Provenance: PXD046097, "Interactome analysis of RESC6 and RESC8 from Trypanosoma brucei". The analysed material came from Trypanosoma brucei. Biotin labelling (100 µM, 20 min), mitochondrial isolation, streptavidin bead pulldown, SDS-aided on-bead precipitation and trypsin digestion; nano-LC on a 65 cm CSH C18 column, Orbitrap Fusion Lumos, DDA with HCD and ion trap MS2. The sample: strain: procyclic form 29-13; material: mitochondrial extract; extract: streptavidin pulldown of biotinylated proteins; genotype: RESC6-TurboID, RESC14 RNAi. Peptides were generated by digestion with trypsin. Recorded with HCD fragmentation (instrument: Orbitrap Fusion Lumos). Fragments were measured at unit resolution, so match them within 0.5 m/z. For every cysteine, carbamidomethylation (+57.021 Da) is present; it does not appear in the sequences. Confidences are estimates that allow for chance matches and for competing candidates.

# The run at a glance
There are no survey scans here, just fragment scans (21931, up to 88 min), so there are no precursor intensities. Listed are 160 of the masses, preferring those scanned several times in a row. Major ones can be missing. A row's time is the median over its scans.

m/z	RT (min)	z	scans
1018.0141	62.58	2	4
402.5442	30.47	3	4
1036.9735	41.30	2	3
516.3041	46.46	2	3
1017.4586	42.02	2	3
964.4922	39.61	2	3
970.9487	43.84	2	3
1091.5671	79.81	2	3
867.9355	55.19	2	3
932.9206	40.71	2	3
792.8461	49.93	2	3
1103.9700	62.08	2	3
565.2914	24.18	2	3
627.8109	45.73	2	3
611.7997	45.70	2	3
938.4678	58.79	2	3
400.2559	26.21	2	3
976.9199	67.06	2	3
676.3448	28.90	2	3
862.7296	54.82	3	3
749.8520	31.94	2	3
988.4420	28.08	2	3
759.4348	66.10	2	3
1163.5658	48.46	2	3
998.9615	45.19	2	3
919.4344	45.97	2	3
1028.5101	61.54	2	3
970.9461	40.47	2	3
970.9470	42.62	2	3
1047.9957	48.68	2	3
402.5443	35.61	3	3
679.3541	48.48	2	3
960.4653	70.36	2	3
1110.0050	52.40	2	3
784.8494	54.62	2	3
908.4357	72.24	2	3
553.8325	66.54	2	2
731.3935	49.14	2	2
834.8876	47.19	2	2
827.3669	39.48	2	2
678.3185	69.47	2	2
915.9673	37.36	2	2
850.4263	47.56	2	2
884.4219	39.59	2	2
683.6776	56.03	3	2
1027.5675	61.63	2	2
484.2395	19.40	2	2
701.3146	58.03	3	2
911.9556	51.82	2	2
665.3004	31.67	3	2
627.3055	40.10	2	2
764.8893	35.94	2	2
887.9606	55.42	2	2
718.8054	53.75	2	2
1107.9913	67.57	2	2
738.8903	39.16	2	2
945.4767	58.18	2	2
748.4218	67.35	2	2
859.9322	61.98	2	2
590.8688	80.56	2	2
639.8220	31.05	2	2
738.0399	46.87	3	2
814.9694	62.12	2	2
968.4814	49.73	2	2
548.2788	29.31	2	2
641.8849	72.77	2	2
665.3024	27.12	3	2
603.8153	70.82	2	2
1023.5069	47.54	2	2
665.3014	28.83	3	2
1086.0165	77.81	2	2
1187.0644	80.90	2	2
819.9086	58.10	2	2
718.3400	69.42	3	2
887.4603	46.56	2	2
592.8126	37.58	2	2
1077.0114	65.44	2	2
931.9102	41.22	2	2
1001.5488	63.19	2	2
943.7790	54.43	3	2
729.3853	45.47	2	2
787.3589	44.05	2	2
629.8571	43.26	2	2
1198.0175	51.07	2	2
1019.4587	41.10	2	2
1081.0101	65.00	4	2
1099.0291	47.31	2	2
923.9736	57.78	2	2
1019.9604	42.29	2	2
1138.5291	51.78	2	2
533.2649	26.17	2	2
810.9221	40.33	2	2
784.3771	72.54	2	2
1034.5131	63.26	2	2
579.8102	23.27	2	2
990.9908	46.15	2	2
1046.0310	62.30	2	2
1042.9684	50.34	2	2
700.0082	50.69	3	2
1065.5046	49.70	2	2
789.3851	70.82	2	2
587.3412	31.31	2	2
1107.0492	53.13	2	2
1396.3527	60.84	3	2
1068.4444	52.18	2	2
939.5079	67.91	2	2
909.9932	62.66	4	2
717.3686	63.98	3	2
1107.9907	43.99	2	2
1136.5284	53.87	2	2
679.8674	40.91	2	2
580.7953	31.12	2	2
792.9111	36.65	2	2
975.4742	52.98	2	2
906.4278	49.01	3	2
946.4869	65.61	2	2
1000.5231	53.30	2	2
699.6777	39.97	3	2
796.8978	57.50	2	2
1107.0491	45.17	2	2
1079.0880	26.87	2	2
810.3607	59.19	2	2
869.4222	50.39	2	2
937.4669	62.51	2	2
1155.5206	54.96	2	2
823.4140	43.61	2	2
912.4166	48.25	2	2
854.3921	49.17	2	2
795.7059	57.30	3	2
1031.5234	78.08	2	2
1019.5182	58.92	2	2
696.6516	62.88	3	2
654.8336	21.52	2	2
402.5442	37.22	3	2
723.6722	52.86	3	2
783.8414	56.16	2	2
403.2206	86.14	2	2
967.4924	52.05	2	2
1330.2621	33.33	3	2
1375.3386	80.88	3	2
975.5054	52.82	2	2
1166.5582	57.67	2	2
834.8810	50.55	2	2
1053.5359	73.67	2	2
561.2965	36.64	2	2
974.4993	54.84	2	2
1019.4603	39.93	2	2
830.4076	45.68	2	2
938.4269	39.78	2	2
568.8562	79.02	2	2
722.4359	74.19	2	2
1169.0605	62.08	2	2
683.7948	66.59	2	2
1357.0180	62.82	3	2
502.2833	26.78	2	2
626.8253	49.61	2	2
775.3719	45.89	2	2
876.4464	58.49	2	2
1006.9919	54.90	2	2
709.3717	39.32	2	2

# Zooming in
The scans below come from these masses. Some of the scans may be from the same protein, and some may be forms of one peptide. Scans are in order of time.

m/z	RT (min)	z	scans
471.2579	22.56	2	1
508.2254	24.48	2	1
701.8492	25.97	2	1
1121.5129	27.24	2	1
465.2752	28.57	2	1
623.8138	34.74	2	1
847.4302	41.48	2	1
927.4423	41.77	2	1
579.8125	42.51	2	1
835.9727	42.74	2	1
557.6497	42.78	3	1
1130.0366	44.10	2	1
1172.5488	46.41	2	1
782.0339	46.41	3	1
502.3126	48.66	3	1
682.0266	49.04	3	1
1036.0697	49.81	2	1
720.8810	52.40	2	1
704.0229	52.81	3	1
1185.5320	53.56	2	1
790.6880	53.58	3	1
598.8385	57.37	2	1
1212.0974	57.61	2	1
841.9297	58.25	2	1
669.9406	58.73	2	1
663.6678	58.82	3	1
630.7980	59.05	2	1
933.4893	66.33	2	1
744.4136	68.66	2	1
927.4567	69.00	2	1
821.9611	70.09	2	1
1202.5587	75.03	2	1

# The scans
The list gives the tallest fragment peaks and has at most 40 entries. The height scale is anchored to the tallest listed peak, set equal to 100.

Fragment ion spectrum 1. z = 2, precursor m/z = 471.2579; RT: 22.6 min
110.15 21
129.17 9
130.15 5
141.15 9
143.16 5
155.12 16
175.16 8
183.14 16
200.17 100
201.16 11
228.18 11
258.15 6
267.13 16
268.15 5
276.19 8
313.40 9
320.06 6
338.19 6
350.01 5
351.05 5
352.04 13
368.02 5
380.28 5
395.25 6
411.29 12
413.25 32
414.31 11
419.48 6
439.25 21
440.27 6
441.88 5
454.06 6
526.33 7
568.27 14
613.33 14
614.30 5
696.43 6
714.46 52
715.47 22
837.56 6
Interpretation: NITSIHEK
P(correct): 0.99
Identified fragments: 110.15: Imm-H | 129.17: y1-H2O | 200.17: a2 | 228.18: b2 | 258.15: y2-H2O | 276.19: y2 | 395.25: y3-H2O | 413.25: y3 | 414.31: y3 13C | 526.33: y4 | 613.33: y5 | 614.30: y5 13C | 696.43: y6-H2O | 714.46: y6 | 715.47: y6 13C

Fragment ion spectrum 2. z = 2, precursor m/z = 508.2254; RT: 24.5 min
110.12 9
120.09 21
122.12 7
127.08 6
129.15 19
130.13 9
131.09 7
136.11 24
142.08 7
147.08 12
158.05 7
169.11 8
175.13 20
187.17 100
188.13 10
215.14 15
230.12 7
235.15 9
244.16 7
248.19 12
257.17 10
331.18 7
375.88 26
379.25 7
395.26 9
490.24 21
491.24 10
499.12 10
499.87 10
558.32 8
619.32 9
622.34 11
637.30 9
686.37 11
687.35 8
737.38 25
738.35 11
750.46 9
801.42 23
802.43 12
Interpretation: DVDGAYM(ox)TK
P(correct): 0.90
Identified fragments: 129.15: y1-H2O | 136.11: Imm-Y | 147.08: y1 | 187.17: a2 | 215.14: b2 | 230.12: y2-H2O | 248.19: y2 | 395.26: y3 | 499.12: precursor-H2O²⁺ | 558.32: y4 | 686.37: y6 | 801.42: y7 | 802.43: y7 13C

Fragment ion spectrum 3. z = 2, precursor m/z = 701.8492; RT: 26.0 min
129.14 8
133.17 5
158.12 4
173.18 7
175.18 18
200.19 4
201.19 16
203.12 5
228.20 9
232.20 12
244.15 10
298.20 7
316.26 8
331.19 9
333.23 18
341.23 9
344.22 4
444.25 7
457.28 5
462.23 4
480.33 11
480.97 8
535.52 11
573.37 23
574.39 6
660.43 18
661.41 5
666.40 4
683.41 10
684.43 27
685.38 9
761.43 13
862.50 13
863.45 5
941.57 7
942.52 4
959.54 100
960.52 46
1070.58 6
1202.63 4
Interpretation: LSDQPTTSPSVDR
P(correct): 0.99
Identified fragments: 158.12: y1-NH3 | 173.18: a2 | 175.18: y1 | 201.19: b2 | 298.20: b3-H2O | 316.26: b3 | 444.25: b4 | 480.33: y9²⁺ | 535.52: y10-H2O²⁺ | 573.37: y5 | 574.39: y5 13C | 660.43: y6 | 661.41: y6 13C | 761.43: y7 | 862.50: y8 | 863.45: y8 13C | 941.57: y9-H2O | 959.54: y9 | 960.52: y9 13C | 1070.58: y10-NH3 | 1202.63: y11

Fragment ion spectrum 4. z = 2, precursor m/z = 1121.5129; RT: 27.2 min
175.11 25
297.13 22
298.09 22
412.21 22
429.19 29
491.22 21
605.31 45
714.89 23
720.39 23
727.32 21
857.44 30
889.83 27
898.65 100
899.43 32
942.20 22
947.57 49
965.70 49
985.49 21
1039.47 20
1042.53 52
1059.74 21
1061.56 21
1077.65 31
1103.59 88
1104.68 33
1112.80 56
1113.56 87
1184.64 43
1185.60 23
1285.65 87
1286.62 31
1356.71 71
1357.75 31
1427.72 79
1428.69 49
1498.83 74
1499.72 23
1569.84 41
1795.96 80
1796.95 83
Interpretation: SGNTSPEAAAATAAGQHDNTTGGR
P(correct): 0.99
Identified fragments: 175.11: y1 | 429.19: b5-H2O | 491.22: y5 | 605.31: y6 | 720.39: y7 | 727.32: b8-NH3 | 857.44: y8 | 898.65: y19²⁺ | 942.20: y20²⁺ | 985.49: y9 | 1042.53: y10 | 1112.80: precursor-H2O²⁺ | 1113.56: y11 | 1184.64: y12 | 1185.60: y12 13C | 1285.65: y13 | 1286.62: y13 13C | 1356.71: y14 | 1357.75: y14 13C | 1427.72: y15 | 1428.69: y15 13C | 1498.83: y16 | 1499.72: y16 13C | 1569.84: y17 | 1795.96: y19 | 1796.95: y19 13C

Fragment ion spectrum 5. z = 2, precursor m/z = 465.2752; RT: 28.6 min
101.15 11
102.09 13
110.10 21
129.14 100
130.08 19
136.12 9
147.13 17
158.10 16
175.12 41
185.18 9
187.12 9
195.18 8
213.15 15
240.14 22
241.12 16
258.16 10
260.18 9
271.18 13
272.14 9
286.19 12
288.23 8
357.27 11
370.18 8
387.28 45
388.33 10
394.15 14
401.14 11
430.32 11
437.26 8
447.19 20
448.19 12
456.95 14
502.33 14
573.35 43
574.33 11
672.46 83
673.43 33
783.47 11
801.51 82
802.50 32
Interpretation: KEVADVLR
P(correct): 0.99
Identified fragments: 101.15: a1 | 158.10: y1-NH3 | 175.12: y1 | 240.14: b2-H2O | 258.16: b2 | 271.18: y2-NH3 | 288.23: y2 | 357.27: b3 | 370.18: y3-NH3 | 387.28: y3 | 388.33: y3 13C | 502.33: y4 | 573.35: y5 | 574.33: y5 13C | 672.46: y6 | 673.43: y6 13C | 783.47: y7-H2O | 801.51: y7 | 802.50: y7 13C

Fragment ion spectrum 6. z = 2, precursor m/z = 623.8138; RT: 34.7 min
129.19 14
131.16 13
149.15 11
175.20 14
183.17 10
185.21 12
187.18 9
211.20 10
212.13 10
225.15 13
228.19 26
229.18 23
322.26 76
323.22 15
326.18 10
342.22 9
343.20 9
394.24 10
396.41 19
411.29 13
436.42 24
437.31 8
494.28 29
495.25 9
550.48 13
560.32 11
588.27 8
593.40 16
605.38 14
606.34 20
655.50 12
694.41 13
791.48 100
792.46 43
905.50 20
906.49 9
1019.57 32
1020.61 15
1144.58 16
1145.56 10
Interpretation: INNNPTVGDFR
P(correct): 0.99
Identified fragments: 175.20: y1 | 211.20: b2-NH3 | 228.19: b2 | 322.26: y2 | 342.22: b3 | 396.41: y7²⁺ | 437.31: y3 | 494.28: y4 | 495.25: y4 13C | 593.40: y5 | 694.41: y6 | 791.48: y7 | 792.46: y7 13C | 905.50: y8 | 906.49: y8 13C | 1019.57: y9 | 1020.61: y9 13C

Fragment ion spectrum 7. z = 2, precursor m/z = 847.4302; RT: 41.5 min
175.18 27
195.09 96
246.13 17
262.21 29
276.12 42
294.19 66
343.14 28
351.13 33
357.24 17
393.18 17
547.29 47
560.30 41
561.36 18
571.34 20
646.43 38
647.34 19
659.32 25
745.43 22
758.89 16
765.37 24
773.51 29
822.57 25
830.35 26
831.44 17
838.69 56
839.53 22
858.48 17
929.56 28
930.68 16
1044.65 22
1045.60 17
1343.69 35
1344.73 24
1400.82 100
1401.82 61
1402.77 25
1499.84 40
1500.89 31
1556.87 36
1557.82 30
Interpretation: HGVGPSDDALVVGVESR
P(correct): 0.99
Identified fragments: 175.18: y1 | 195.09: b2 | 262.21: y2 | 276.12: b3-H2O | 294.19: b3 | 351.13: b4 | 547.29: y5 | 571.34: y11-H2O²⁺ | 646.43: y6 | 647.34: y6 13C | 745.43: y7 | 765.37: b8 | 838.69: precursor-H2O²⁺ | 858.48: y8 | 929.56: y9 | 930.68: y9 13C | 1044.65: y10 | 1045.60: y10 13C | 1343.69: y13 | 1344.73: y13 13C | 1400.82: y14 | 1401.82: y14 13C | 1499.84: y15 | 1500.89: y15 13C | 1556.87: y16 | 1557.82: y16 13C

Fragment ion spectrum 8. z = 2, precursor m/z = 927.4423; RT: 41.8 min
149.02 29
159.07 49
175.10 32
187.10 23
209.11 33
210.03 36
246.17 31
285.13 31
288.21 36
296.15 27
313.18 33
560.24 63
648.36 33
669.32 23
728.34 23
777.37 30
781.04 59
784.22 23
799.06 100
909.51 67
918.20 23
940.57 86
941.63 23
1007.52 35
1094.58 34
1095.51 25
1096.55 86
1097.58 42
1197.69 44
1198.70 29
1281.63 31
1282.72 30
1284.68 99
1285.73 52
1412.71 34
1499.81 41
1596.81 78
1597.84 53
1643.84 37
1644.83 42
Interpretation: SAVPSGASTGVYEACELR
P(correct): 0.99
Identified fragments: 159.07: b2 | 175.10: y1 | 288.21: y2 | 648.36: y5 | 669.32: y12-H2O²⁺ | 777.37: y6 | 799.06: y15²⁺ | 918.20: precursor-H2O²⁺ | 940.57: y7 | 941.63: y7 13C | 1096.55: y9 | 1097.58: y9 13C | 1197.69: y10 | 1198.70: y10 13C | 1284.68: y11 | 1285.73: y11 13C | 1412.71: y13 | 1499.81: y14 | 1596.81: y15 | 1597.84: y15 13C

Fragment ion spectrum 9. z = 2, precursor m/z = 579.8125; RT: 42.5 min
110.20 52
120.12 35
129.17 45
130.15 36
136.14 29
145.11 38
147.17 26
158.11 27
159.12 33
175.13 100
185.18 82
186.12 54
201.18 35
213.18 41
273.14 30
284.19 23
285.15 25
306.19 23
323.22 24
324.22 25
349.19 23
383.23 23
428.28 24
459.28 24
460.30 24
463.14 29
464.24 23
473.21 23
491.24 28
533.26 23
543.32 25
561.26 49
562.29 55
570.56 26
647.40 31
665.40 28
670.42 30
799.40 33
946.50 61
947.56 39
Interpretation: VLFELEGSHK
P(correct): 0.95
Identified fragments: 110.20: Imm-H | 120.12: Imm-F | 129.17: y1-H2O | 147.17: y1 | 185.18: a2 | 213.18: b2 | 284.19: y2 | 428.28: y4 | 670.42: y6 | 799.40: y7 | 946.50: y8 | 947.56: y8 13C

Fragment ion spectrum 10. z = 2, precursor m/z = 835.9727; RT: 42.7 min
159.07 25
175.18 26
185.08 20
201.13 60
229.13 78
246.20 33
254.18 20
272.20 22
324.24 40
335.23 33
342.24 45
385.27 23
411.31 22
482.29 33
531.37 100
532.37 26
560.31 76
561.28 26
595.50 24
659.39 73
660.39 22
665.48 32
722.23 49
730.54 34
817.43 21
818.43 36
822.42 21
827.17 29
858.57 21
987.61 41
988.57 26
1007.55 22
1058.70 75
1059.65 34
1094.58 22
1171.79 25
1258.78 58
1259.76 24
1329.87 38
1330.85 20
Interpretation: EVLASLAEQAKPVTSK
P(correct): 0.99
Identified fragments: 201.13: a2 | 229.13: b2 | 324.24: b3-H2O | 335.23: y3 | 342.24: b3 | 385.27: a4 | 482.29: b5-H2O | 531.37: y5 | 532.37: y5 13C | 595.50: b6-H2O | 659.39: y6 | 660.39: y6 13C | 665.48: y13²⁺ | 722.23: y14²⁺ | 730.54: y7 | 827.17: precursor-H2O²⁺ | 858.57: y8 | 987.61: y9 | 988.57: y9 13C | 1058.70: y10 | 1059.65: y10 13C | 1171.79: y11 | 1258.78: y12 | 1259.76: y12 13C | 1329.87: y13 | 1330.85: y13 13C

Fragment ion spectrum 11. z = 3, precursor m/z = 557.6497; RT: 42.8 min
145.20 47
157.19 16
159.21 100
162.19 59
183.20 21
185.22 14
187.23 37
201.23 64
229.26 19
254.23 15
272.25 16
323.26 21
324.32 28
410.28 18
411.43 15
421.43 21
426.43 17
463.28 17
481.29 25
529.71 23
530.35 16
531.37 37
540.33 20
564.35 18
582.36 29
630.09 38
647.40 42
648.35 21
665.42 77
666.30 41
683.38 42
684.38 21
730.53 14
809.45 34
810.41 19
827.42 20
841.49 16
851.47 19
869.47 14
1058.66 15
The same neutral mass as scan 10, at another charge and at about the same time. Shared peaks include that scan's b2, y5, y7, y10 and y13²⁺.
Interpretation: EVLASLAEQAKPVTSK
P(correct): 0.90
Identified fragments: 201.23: a2 | 229.26: b2 | 529.71: y10²⁺ | 531.37: y5 | 630.09: y12²⁺ | 665.42: y13²⁺ | 730.53: y7 | 841.49: y8-NH3 | 1058.66: y10

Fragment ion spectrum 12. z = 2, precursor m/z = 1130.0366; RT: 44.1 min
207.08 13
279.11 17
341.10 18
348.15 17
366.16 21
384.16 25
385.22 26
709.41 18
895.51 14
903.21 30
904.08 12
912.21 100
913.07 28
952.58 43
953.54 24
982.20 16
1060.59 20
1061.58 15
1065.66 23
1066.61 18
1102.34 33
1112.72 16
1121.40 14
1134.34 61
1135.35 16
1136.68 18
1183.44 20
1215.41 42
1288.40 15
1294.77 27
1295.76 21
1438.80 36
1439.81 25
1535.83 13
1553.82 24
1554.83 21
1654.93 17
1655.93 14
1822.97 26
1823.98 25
Interpretation: none found

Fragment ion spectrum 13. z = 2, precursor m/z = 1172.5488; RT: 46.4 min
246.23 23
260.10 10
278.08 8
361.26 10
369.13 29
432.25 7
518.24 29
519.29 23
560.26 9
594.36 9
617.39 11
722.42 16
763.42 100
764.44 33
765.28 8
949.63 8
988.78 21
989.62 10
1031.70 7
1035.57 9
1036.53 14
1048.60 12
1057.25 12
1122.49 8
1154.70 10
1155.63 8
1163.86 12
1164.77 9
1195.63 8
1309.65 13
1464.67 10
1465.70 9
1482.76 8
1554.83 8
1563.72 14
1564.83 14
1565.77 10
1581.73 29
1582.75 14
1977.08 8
Interpretation: ACHPQQGQQSWSSVPFSADVK
P(correct): 0.99
Identified fragments: 246.23: y2 | 361.26: y3 | 369.13: b3 | 432.25: y4 | 519.29: y5 | 594.36: b5 | 722.42: b6 | 763.42: y7 | 764.44: y7 13C | 949.63: y9 | 988.78: y18²⁺ | 1035.57: b9 | 1036.53: y10 | 1057.25: y19²⁺ | 1122.49: b10 | 1163.86: precursor-H2O²⁺ | 1309.65: y12 | 1464.67: b13-H2O | 1465.70: b13-H2O 13C | 1482.76: b13 | 1563.72: b14-H2O | 1564.83: b14-H2O 13C | 1565.77: y14 | 1581.73: b14 | 1582.75: b14 13C

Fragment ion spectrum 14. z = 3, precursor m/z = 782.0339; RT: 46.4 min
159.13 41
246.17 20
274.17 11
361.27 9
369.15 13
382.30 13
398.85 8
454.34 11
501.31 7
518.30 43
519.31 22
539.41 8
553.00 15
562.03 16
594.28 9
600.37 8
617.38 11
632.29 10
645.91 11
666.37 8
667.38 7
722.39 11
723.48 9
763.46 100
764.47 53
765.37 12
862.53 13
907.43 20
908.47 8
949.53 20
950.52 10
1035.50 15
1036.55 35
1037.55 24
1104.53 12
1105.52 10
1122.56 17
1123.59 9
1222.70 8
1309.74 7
The same neutral mass as scan 13, at another charge and at about the same time. The peaks in common include that scan's b9, b10, y2, y3, y7, y9, y10 and y12.
Interpretation: ACHPQQGQQSWSSVPFSADVK
P(correct): 0.99
Identified fragments: 159.13: Imm-W | 246.17: y2 | 361.27: y3 | 369.15: b3 | 382.30: y7²⁺ | 454.34: b8²⁺ | 501.31: y5-H2O | 518.30: b9²⁺ | 553.00: b10-H2O²⁺ | 562.03: b10²⁺ | 594.28: b5 | 645.91: b11-H2O²⁺ | 666.37: y6 | 722.39: b6 | 763.46: y7 | 764.47: y7 13C | 862.53: y8 | 907.43: b8 | 908.47: b8 13C | 949.53: y9 | 950.52: y9 13C | 1035.50: b9 | 1036.55: y10 | 1037.55: y10 13C | 1104.53: b10-H2O | 1105.52: b10-H2O 13C | 1122.56: b10 | 1123.59: b10 13C | 1222.70: y11 | 1309.74: y12

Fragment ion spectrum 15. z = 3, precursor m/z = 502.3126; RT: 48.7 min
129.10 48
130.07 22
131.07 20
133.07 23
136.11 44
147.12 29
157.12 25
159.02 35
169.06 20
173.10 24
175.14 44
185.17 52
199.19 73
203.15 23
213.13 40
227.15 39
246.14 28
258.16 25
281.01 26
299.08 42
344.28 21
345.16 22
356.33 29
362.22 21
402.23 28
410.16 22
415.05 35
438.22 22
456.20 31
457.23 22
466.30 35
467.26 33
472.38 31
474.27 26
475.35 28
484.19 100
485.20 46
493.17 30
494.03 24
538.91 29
Interpretation: LLLAQHQLLLSQK
P(correct): 0.99
Identified fragments: 129.10: y1-H2O | 147.12: y1 | 199.19: a2 | 227.15: b2 | 258.16: y2-NH3 | 345.16: y3-NH3 | 362.22: y3 | 475.35: y4 | 484.19: y8²⁺

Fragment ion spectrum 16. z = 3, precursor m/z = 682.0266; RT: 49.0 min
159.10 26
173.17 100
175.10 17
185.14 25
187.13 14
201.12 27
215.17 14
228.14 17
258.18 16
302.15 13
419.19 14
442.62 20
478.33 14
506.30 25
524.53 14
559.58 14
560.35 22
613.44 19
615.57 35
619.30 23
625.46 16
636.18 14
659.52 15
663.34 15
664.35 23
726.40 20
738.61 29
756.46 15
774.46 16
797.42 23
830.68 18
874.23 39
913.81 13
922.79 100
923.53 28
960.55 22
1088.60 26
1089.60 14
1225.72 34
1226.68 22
Interpretation: TVPSLAHLHQYATSLYSR
P(correct): 0.99
Identified fragments: 173.17: a2 | 175.10: y1 | 201.12: b2 | 613.44: y10²⁺ | 615.57: y16³⁺ or b11-H2O²⁺ | 625.46: y5 | 726.40: y6 | 738.61: y12²⁺ | 797.42: y7 | 830.68: y14²⁺ | 874.23: y15²⁺ | 922.79: y16²⁺ | 960.55: y8 | 1088.60: y9 | 1089.60: y9 13C | 1225.72: y10 | 1226.68: y10 13C

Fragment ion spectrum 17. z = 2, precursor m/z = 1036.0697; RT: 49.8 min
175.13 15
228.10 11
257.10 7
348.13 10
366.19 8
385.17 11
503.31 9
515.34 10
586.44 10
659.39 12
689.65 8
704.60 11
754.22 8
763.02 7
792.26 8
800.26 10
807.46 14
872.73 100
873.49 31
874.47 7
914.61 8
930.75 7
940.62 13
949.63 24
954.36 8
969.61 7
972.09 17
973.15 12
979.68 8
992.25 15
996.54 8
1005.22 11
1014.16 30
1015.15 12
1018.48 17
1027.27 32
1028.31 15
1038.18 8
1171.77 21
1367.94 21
Interpretation: no confident match

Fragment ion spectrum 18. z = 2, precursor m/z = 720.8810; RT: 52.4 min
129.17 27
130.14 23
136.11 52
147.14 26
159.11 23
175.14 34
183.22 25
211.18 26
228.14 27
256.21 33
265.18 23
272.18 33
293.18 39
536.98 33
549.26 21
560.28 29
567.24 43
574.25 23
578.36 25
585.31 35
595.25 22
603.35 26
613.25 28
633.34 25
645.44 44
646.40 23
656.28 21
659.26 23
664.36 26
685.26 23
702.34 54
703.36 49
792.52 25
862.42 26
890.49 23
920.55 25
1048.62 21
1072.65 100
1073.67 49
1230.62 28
Interpretation: LPGTPLMQAVEER
P(correct): 0.90
Identified fragments: 175.14: y1 | 183.22: a2 | 211.18: b2 | 536.98: y9²⁺ | 578.36: y10-H2O²⁺ | 585.31: y5-H2O | 603.35: y5 | 664.36: y12²⁺ | 862.42: y7 | 1072.65: y9 | 1073.67: y9 13C | 1230.62: y11

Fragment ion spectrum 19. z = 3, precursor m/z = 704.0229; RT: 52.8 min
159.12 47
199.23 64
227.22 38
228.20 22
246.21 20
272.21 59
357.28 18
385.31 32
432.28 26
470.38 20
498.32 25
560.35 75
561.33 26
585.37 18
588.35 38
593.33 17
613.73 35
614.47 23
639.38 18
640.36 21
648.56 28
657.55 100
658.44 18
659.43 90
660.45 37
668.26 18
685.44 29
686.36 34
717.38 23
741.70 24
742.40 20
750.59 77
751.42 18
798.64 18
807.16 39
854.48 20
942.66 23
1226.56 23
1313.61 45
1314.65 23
Interpretation: LLTGLLWSGGNGSHEGVCPR
P(correct): 0.99
Identified fragments: 159.12: Imm-W | 199.23: a2 | 227.22: b2 | 272.21: y2 | 357.28: a4 | 385.31: b4 | 432.28: y3 | 470.38: a5 | 498.32: b5 | 585.37: y11²⁺ or b12²⁺ | 588.35: y5 | 613.73: y12²⁺ | 648.56: y13-H2O²⁺ | 657.55: y13²⁺ | 717.38: y6 | 750.59: y14²⁺ | 807.16: y15²⁺ | 854.48: y7 | 942.66: y18²⁺ | 1226.56: y12 | 1313.61: y13 | 1314.65: y13 13C

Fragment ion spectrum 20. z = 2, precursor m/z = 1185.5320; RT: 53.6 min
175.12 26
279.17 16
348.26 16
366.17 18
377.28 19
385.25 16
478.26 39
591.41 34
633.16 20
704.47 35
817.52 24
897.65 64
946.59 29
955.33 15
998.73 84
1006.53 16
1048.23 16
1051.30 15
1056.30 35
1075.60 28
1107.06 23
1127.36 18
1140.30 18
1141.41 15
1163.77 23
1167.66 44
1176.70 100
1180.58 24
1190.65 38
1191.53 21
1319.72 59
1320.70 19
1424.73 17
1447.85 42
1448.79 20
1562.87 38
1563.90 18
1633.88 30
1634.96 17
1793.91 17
Interpretation: GTTDSDCADKEDEELLLTAMR
P(correct): 0.99
Identified fragments: 175.12: y1 | 377.28: y3 | 478.26: y4 | 591.41: y5 | 704.47: y6 | 817.52: y7 | 897.65: y15²⁺ | 946.59: y8 | 955.33: y16²⁺ | 998.73: y17²⁺ | 1056.30: y18²⁺ | 1075.60: y9 | 1176.70: precursor-H2O²⁺ | 1180.58: b11 | 1190.65: y10 | 1191.53: y10 13C | 1319.72: y11 | 1320.70: y11 13C | 1424.73: b13 | 1447.85: y12 | 1448.79: y12 13C | 1562.87: y13 | 1563.90: y13 13C | 1633.88: y14 | 1634.96: y14 13C | 1793.91: y15

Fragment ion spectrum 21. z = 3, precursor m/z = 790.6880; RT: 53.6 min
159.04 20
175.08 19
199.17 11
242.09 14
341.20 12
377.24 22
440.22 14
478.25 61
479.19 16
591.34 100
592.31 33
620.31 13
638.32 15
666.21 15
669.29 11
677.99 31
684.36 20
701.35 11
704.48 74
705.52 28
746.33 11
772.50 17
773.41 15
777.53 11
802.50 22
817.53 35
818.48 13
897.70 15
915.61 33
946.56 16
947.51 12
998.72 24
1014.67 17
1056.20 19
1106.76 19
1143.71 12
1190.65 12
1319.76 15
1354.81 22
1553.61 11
The same neutral mass as scan 20, in a different charge state and at about the same time. Recurring here: that scan's y6, y7, y8, y10, y11, y15²⁺, y17²⁺ and y18²⁺.
Interpretation: GTTDSDCADKEDEELLLTAMR
P(correct): 0.99
Identified fragments: 159.04: b2 | 175.08: y1 | 242.09: b3-H2O | 377.24: y3 | 478.25: y4 | 479.19: y4 13C | 591.34: y5 | 592.31: y5 13C | 666.21: y17³⁺ | 704.48: y6 | 705.52: y6 13C | 777.53: b14²⁺ | 817.53: y7 | 818.48: y7 13C | 897.70: y15²⁺ | 946.56: y8 | 947.51: y8 13C | 998.72: y17²⁺ | 1056.20: y18²⁺ | 1106.76: y19²⁺ | 1190.65: y10 | 1319.76: y11 | 1553.61: b14

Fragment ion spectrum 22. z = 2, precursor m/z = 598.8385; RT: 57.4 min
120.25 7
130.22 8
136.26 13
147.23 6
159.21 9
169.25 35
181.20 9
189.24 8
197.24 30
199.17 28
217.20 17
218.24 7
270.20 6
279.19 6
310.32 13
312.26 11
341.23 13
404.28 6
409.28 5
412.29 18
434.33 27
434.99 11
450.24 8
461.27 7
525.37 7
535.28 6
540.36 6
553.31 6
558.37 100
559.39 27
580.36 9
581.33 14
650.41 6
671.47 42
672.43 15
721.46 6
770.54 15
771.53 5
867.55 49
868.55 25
Interpretation: ESLPVLPGWAK
P(correct): 0.99
Identified fragments: 130.22: y1-NH3 | 147.23: y1 | 159.21: Imm-W | 189.24: a2 | 199.17: b2-H2O | 217.20: b2 | 218.24: y2 | 312.26: b3-H2O | 404.28: y3 | 409.28: b4-H2O | 434.33: y8²⁺ | 461.27: y4 | 525.37: y10-H2O²⁺ | 540.36: y5-H2O | 558.37: y5 | 559.39: y5 13C | 671.47: y6 | 672.43: y6 13C | 770.54: y7 | 771.53: y7 13C | 867.55: y8 | 868.55: y8 13C

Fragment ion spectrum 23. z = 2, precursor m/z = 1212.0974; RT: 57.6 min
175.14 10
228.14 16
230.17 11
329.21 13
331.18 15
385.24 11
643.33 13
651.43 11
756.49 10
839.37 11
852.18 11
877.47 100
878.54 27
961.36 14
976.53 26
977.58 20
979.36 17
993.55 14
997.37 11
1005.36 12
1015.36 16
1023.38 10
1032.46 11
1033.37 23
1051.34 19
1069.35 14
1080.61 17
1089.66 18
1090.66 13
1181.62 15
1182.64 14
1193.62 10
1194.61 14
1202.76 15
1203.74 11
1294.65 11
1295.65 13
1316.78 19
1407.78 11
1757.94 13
Interpretation: MAQSFTGGNNVNLLVPEGQFGSR
P(correct): 0.90
Identified fragments: 175.14: y1 or a2 | 331.18: b3 | 651.43: y6 | 756.49: y14-H2O²⁺ | 877.47: y8 | 878.54: y8 13C | 976.53: y9 | 977.58: y9 13C | 1089.66: y10 | 1090.66: y10 13C | 1193.62: a12 | 1202.76: y11 | 1203.74: y11 13C | 1316.78: y12 | 1757.94: y17

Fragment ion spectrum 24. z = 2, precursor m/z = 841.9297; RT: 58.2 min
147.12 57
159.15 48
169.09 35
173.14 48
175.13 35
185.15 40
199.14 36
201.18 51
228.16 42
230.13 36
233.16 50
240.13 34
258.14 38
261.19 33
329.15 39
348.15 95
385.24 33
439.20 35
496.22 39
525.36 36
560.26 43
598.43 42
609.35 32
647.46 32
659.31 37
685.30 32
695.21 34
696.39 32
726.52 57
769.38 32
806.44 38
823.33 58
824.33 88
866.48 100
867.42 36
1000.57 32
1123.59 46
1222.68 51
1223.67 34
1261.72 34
Interpretation: SLFIVEQPCLGEYK
P(correct): 0.99
Identified fragments: 147.12: y1 | 173.14: a2 | 201.18: b2 | 348.15: b3 | 439.20: y3 | 496.22: y4 | 560.26: b5 | 609.35: y5 | 769.38: y6 | 866.48: y7 | 867.42: y7 13C | 1123.59: y9 | 1222.68: y10 | 1223.67: y10 13C

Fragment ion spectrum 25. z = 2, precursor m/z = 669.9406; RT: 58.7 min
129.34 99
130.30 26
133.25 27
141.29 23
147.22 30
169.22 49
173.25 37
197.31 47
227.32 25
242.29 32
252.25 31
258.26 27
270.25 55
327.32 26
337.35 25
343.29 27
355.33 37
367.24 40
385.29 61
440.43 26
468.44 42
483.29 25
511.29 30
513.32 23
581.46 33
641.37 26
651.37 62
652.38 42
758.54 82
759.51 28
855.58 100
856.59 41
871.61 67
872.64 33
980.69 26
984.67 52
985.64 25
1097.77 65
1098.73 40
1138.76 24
Interpretation: KLLLLGVENLVK
P(correct): 0.99
Identified fragments: 147.22: y1 | 242.29: b2 | 327.32: a3 | 337.35: b3-H2O | 355.33: b3 | 440.43: a4 | 468.44: b4 | 581.46: b5 | 758.54: y7 | 759.51: y7 13C | 871.61: y8 | 872.64: y8 13C | 980.69: b9 | 984.67: y9 | 985.64: y9 13C | 1097.77: y10 | 1098.73: y10 13C

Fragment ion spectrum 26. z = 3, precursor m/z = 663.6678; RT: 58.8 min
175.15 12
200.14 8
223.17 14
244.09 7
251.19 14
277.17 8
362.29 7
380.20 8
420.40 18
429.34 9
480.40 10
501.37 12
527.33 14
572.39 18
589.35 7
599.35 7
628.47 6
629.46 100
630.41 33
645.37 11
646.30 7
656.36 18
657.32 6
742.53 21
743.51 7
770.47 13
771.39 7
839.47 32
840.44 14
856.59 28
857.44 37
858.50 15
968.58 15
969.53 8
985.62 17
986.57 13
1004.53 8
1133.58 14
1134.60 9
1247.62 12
Interpretation: HIEFENSFENLGANLVR
P(correct): 0.99
Identified fragments: 175.15: y1 | 223.17: a2 | 251.19: b2 | 362.29: b3-H2O | 380.20: b3 | 501.37: y4 | 527.33: b4 | 572.39: y5 | 628.47: a5 | 629.46: y6 | 630.41: y6 13C | 656.36: b5 | 657.32: b5 13C | 742.53: y7 | 743.51: y7 13C | 770.47: b6 | 771.39: b6 13C | 839.47: b7-H2O | 856.59: y8 | 857.44: b7 | 968.58: y9-NH3 | 969.53: y9-NH3 13C | 985.62: y9 | 986.57: y9 13C | 1004.53: b8 | 1133.58: b9 | 1134.60: b9 13C | 1247.62: b10

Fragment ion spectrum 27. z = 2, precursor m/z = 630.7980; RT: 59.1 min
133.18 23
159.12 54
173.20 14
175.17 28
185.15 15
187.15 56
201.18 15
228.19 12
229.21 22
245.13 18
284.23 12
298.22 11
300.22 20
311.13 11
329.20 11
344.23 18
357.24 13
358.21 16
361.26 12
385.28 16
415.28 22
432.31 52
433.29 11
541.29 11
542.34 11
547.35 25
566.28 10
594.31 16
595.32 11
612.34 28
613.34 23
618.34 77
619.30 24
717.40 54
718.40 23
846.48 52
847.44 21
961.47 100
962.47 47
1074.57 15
Interpretation: DALDEVADAWR
P(correct): 0.99
Identified fragments: 175.17: y1 | 187.15: b2 | 300.22: b3 | 344.23: y2-NH3 | 361.26: y2 | 415.28: b4 | 432.31: y3 | 433.29: y3 13C | 547.35: y4 | 618.34: y5 | 619.30: y5 13C | 717.40: y6 | 718.40: y6 13C | 846.48: y7 | 847.44: y7 13C | 961.47: y8 | 962.47: y8 13C | 1074.57: y9

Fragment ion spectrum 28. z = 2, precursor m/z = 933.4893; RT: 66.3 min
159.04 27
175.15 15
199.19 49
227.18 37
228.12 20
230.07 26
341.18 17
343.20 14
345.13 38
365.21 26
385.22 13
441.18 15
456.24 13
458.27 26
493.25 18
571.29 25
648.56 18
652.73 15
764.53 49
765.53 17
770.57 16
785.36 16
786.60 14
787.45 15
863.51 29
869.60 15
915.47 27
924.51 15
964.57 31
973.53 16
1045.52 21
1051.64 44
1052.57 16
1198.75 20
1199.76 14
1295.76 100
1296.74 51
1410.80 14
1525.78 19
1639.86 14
Interpretation: LLNDDPFSTVGTLQFAK
P(correct): 0.99
Identified fragments: 199.19: a2 | 227.18: b2 | 341.18: b3 | 365.21: y3 | 456.24: b4 | 493.25: y4 | 571.29: b5 | 648.56: y12²⁺ | 764.53: y7 | 765.53: y7 13C | 787.45: a7 | 863.51: y8 | 924.51: precursor-H2O²⁺ | 964.57: y9 | 1051.64: y10 | 1052.57: y10 13C | 1198.75: y11 | 1199.76: y11 13C | 1295.76: y12 | 1296.74: y12 13C | 1410.80: y13 | 1525.78: y14 | 1639.86: y15

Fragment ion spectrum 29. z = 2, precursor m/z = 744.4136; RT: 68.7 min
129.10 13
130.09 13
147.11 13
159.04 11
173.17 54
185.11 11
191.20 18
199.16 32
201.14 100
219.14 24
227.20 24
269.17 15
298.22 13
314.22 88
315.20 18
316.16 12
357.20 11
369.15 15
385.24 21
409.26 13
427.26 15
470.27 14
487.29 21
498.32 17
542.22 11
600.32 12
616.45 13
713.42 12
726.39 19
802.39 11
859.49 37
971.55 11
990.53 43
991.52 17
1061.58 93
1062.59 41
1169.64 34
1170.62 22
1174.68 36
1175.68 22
Interpretation: SLLIAMDGAENLLK
P(correct): 0.99
Identified fragments: 129.10: y1-H2O | 147.11: y1 | 173.17: a2 | 201.14: b2 | 314.22: b3 | 409.26: b4-H2O | 427.26: b4 | 470.27: y4-NH3 or a5 | 487.29: y4 | 498.32: b5 | 616.45: y5 | 726.39: b7-H2O or y7-H2O | 859.49: y8 | 990.53: y9 | 991.52: y9 13C | 1061.58: y10 | 1062.59: y10 13C | 1174.68: y11 | 1175.68: y11 13C

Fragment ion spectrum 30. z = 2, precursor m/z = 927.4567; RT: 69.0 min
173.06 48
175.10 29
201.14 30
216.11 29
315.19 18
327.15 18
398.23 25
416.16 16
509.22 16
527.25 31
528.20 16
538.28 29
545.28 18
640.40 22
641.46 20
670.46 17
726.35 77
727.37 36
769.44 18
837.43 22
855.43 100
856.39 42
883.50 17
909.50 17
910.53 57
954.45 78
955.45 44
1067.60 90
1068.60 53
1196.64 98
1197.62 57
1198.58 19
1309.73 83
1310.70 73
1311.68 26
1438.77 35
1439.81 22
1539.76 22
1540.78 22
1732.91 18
Interpretation: SLNTELELVEGMSFER
P(correct): 0.99
Identified fragments: 173.06: a2 | 175.10: y1 | 201.14: b2 | 315.19: b3 | 398.23: b4-H2O | 416.16: b4 | 527.25: b5-H2O | 538.28: y4 | 545.28: b5 | 640.40: b6-H2O | 726.35: y6 | 727.37: y6 13C | 769.44: b7-H2O | 837.43: y7-H2O | 855.43: y7 | 856.39: y7 13C | 883.50: b8-NH3 | 954.45: y8 | 955.45: y8 13C | 1067.60: y9 | 1068.60: y9 13C | 1196.64: y10 | 1197.62: y10 13C | 1309.73: y11 | 1310.70: y11 13C | 1438.77: y12 | 1439.81: y12 13C | 1539.76: y13 | 1540.78: y13 13C

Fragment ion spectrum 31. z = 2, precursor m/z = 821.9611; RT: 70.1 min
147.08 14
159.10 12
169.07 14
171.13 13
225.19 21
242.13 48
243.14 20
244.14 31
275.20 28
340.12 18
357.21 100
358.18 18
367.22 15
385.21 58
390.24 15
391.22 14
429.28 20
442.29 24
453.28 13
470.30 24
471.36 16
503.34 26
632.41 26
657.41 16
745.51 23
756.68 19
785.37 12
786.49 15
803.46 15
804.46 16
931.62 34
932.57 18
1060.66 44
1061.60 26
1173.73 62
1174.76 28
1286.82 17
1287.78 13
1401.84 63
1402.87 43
Interpretation: LQDILEWLELDKK
P(correct): 0.99
Identified fragments: 147.08: y1 | 159.10: Imm-W | 225.19: b2-NH3 | 242.13: b2 | 275.20: y2 | 340.12: b3-NH3 | 357.21: b3 | 358.18: b3 13C | 390.24: y3 | 442.29: a4 | 453.28: b4-NH3 | 470.30: b4 | 503.34: y4 | 632.41: y5 | 745.51: y6 | 756.68: y12-H2O²⁺ | 931.62: y7 | 932.57: y7 13C | 1060.66: y8 | 1061.60: y8 13C | 1173.73: y9 | 1174.76: y9 13C | 1286.82: y10 | 1287.78: y10 13C | 1401.84: y11 | 1402.87: y11 13C

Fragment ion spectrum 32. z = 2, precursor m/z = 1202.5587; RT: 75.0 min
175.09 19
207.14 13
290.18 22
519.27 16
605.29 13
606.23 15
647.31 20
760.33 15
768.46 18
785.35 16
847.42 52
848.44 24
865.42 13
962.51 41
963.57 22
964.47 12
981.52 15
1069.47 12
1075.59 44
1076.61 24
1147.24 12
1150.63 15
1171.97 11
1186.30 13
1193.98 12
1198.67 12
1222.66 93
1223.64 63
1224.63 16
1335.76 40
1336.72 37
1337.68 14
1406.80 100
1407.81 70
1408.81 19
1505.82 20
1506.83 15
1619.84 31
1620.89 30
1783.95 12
Interpretation: SFSADNYNVALFLDSIQNDDR
P(correct): 0.99
Identified fragments: 175.09: y1 | 207.14: a2 | 290.18: y2 | 519.27: y4 | 605.29: b6-NH3 | 647.31: y5 | 760.33: y6 | 768.46: b7-NH3 | 785.35: b7 | 847.42: y7 | 848.44: y7 13C | 962.51: y8 | 963.57: y8 13C | 981.52: b9-NH3 | 1069.47: b10 | 1075.59: y9 | 1076.61: y9 13C | 1222.66: y10 | 1223.64: y10 13C | 1335.76: y11 | 1336.72: y11 13C | 1406.80: y12 | 1407.81: y12 13C | 1505.82: y13 | 1506.83: y13 13C | 1619.84: y14 | 1620.89: y14 13C

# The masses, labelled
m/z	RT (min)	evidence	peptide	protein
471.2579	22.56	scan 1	NITSIHEK	Tb04.1H19.850
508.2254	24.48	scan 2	DVDGAYM(ox)TK	KRT1 of Homo sapiens (or a close relative), a contaminant
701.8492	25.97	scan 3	LSDQPTTSPSVDR	Tb07.13M20.300
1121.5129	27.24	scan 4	SGNTSPEAAAATAAGQHDNTTGGR	Tb07.21H15.310
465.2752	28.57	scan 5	KEVADVLR	Uncharacterized protein (Q389J4)
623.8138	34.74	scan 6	INNNPTVGDFR	Cytochrome c oxidase subunit 10, putative (Q382M2)
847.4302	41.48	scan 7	HGVGPSDDALVVGVESR	Uncharacterized protein (Q389J4)
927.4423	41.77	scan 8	SAVPSGASTGVYEACELR	phosphopyruvate hydratase (Q38BV6)
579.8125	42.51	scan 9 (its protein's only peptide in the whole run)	VLFELEGSHK	40S ribosomal protein S7 (Q38FD9) (rests on one peptide)
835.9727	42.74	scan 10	EVLASLAEQAKPVTSK	Chaperonin Hsp60, mitochondrial, putative (Q381T1)
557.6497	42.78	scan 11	EVLASLAEQAKPVTSK	Chaperonin Hsp60, mitochondrial, putative (Q381T1)
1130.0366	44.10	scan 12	unassigned	-
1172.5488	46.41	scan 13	ACHPQQGQQSWSSVPFSADVK	Uncharacterized protein (Q389J4)
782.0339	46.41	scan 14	ACHPQQGQQSWSSVPFSADVK	Uncharacterized protein (Q389J4)
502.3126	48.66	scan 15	LLLAQHQLLLSQK	Uncharacterized protein (Q389J4)
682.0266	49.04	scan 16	TVPSLAHLHQYATSLYSR	Tb07.13M20.300
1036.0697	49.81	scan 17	unassigned	-
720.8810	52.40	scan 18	LPGTPLMQAVEER	Tb07.27M11.120
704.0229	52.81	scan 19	LLTGLLWSGGNGSHEGVCPR	Uncharacterized protein (Q389J4)
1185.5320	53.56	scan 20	GTTDSDCADKEDEELLLTAMR	Uncharacterized protein (Q389J4)
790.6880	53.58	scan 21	GTTDSDCADKEDEELLLTAMR	Uncharacterized protein (Q389J4)
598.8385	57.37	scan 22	ESLPVLPGWAK	Uncharacterized protein (Q389J4)
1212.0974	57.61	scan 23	MAQSFTGGNNVNLLVPEGQFGSR	TOP2
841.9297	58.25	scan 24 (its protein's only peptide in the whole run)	SLFIVEQPCLGEYK	Uncharacterized protein (Q389J3) (rests on one peptide)
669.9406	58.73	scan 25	KLLLLGVENLVK	Chaperonin Hsp60, mitochondrial, putative (Q381T1)
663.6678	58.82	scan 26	HIEFENSFENLGANLVR	Chaperonin Hsp60, mitochondrial, putative (Q381T1)
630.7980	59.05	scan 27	DALDEVADAWR	Uncharacterized protein (Q389J4)
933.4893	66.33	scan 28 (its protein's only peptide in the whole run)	LLNDDPFSTVGTLQFAK	Pantothenate kinase subunit, putative (Q384T6) (rests on one peptide)
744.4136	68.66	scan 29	SLLIAMDGAENLLK	Tb07.27M11.120
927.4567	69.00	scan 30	SLNTELELVEGMSFER	Chaperonin Hsp60, mitochondrial, putative (Q381T1)
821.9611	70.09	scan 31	LQDILEWLELDKK	Tb07.27M11.120
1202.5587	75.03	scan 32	SFSADNYNVALFLDSIQNDDR	Uncharacterized protein (Q389J4)

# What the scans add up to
- Scans 3 and 16: 2 peptides of Uncharacterized protein (Tb07.13M20.300, Q57YB5). These scans cover residues 698-715 and 1116-1128 of its 1165 residues.
- Scans 5, 7, 13, 14, 15, 19, 20, 21, 22, 27 and 32: 9 peptides of Uncharacterized protein (Tb10.26.0440, Q389J4). These scans cover residues 173-193, 292-299, 394-410, 476-507, 713-723, 840-852, 862-881 and 1234-1254 of its 1361 residues.
- Scans 10, 11, 25, 26 and 30: 4 peptides of Chaperonin Hsp60, mitochondrial, putative (Tb11.01.6680, Q381T1). These scans cover residues 27-38, 72-88, 139-154 and 195-210 of its 594 residues.
- Scans 18, 29 and 31: 3 peptides of RNA-editing complex protein MP100 (Tb07.27M11.120, Q57WU3). These scans cover residues 86-99, 119-131 and 217-229 of its 894 residues.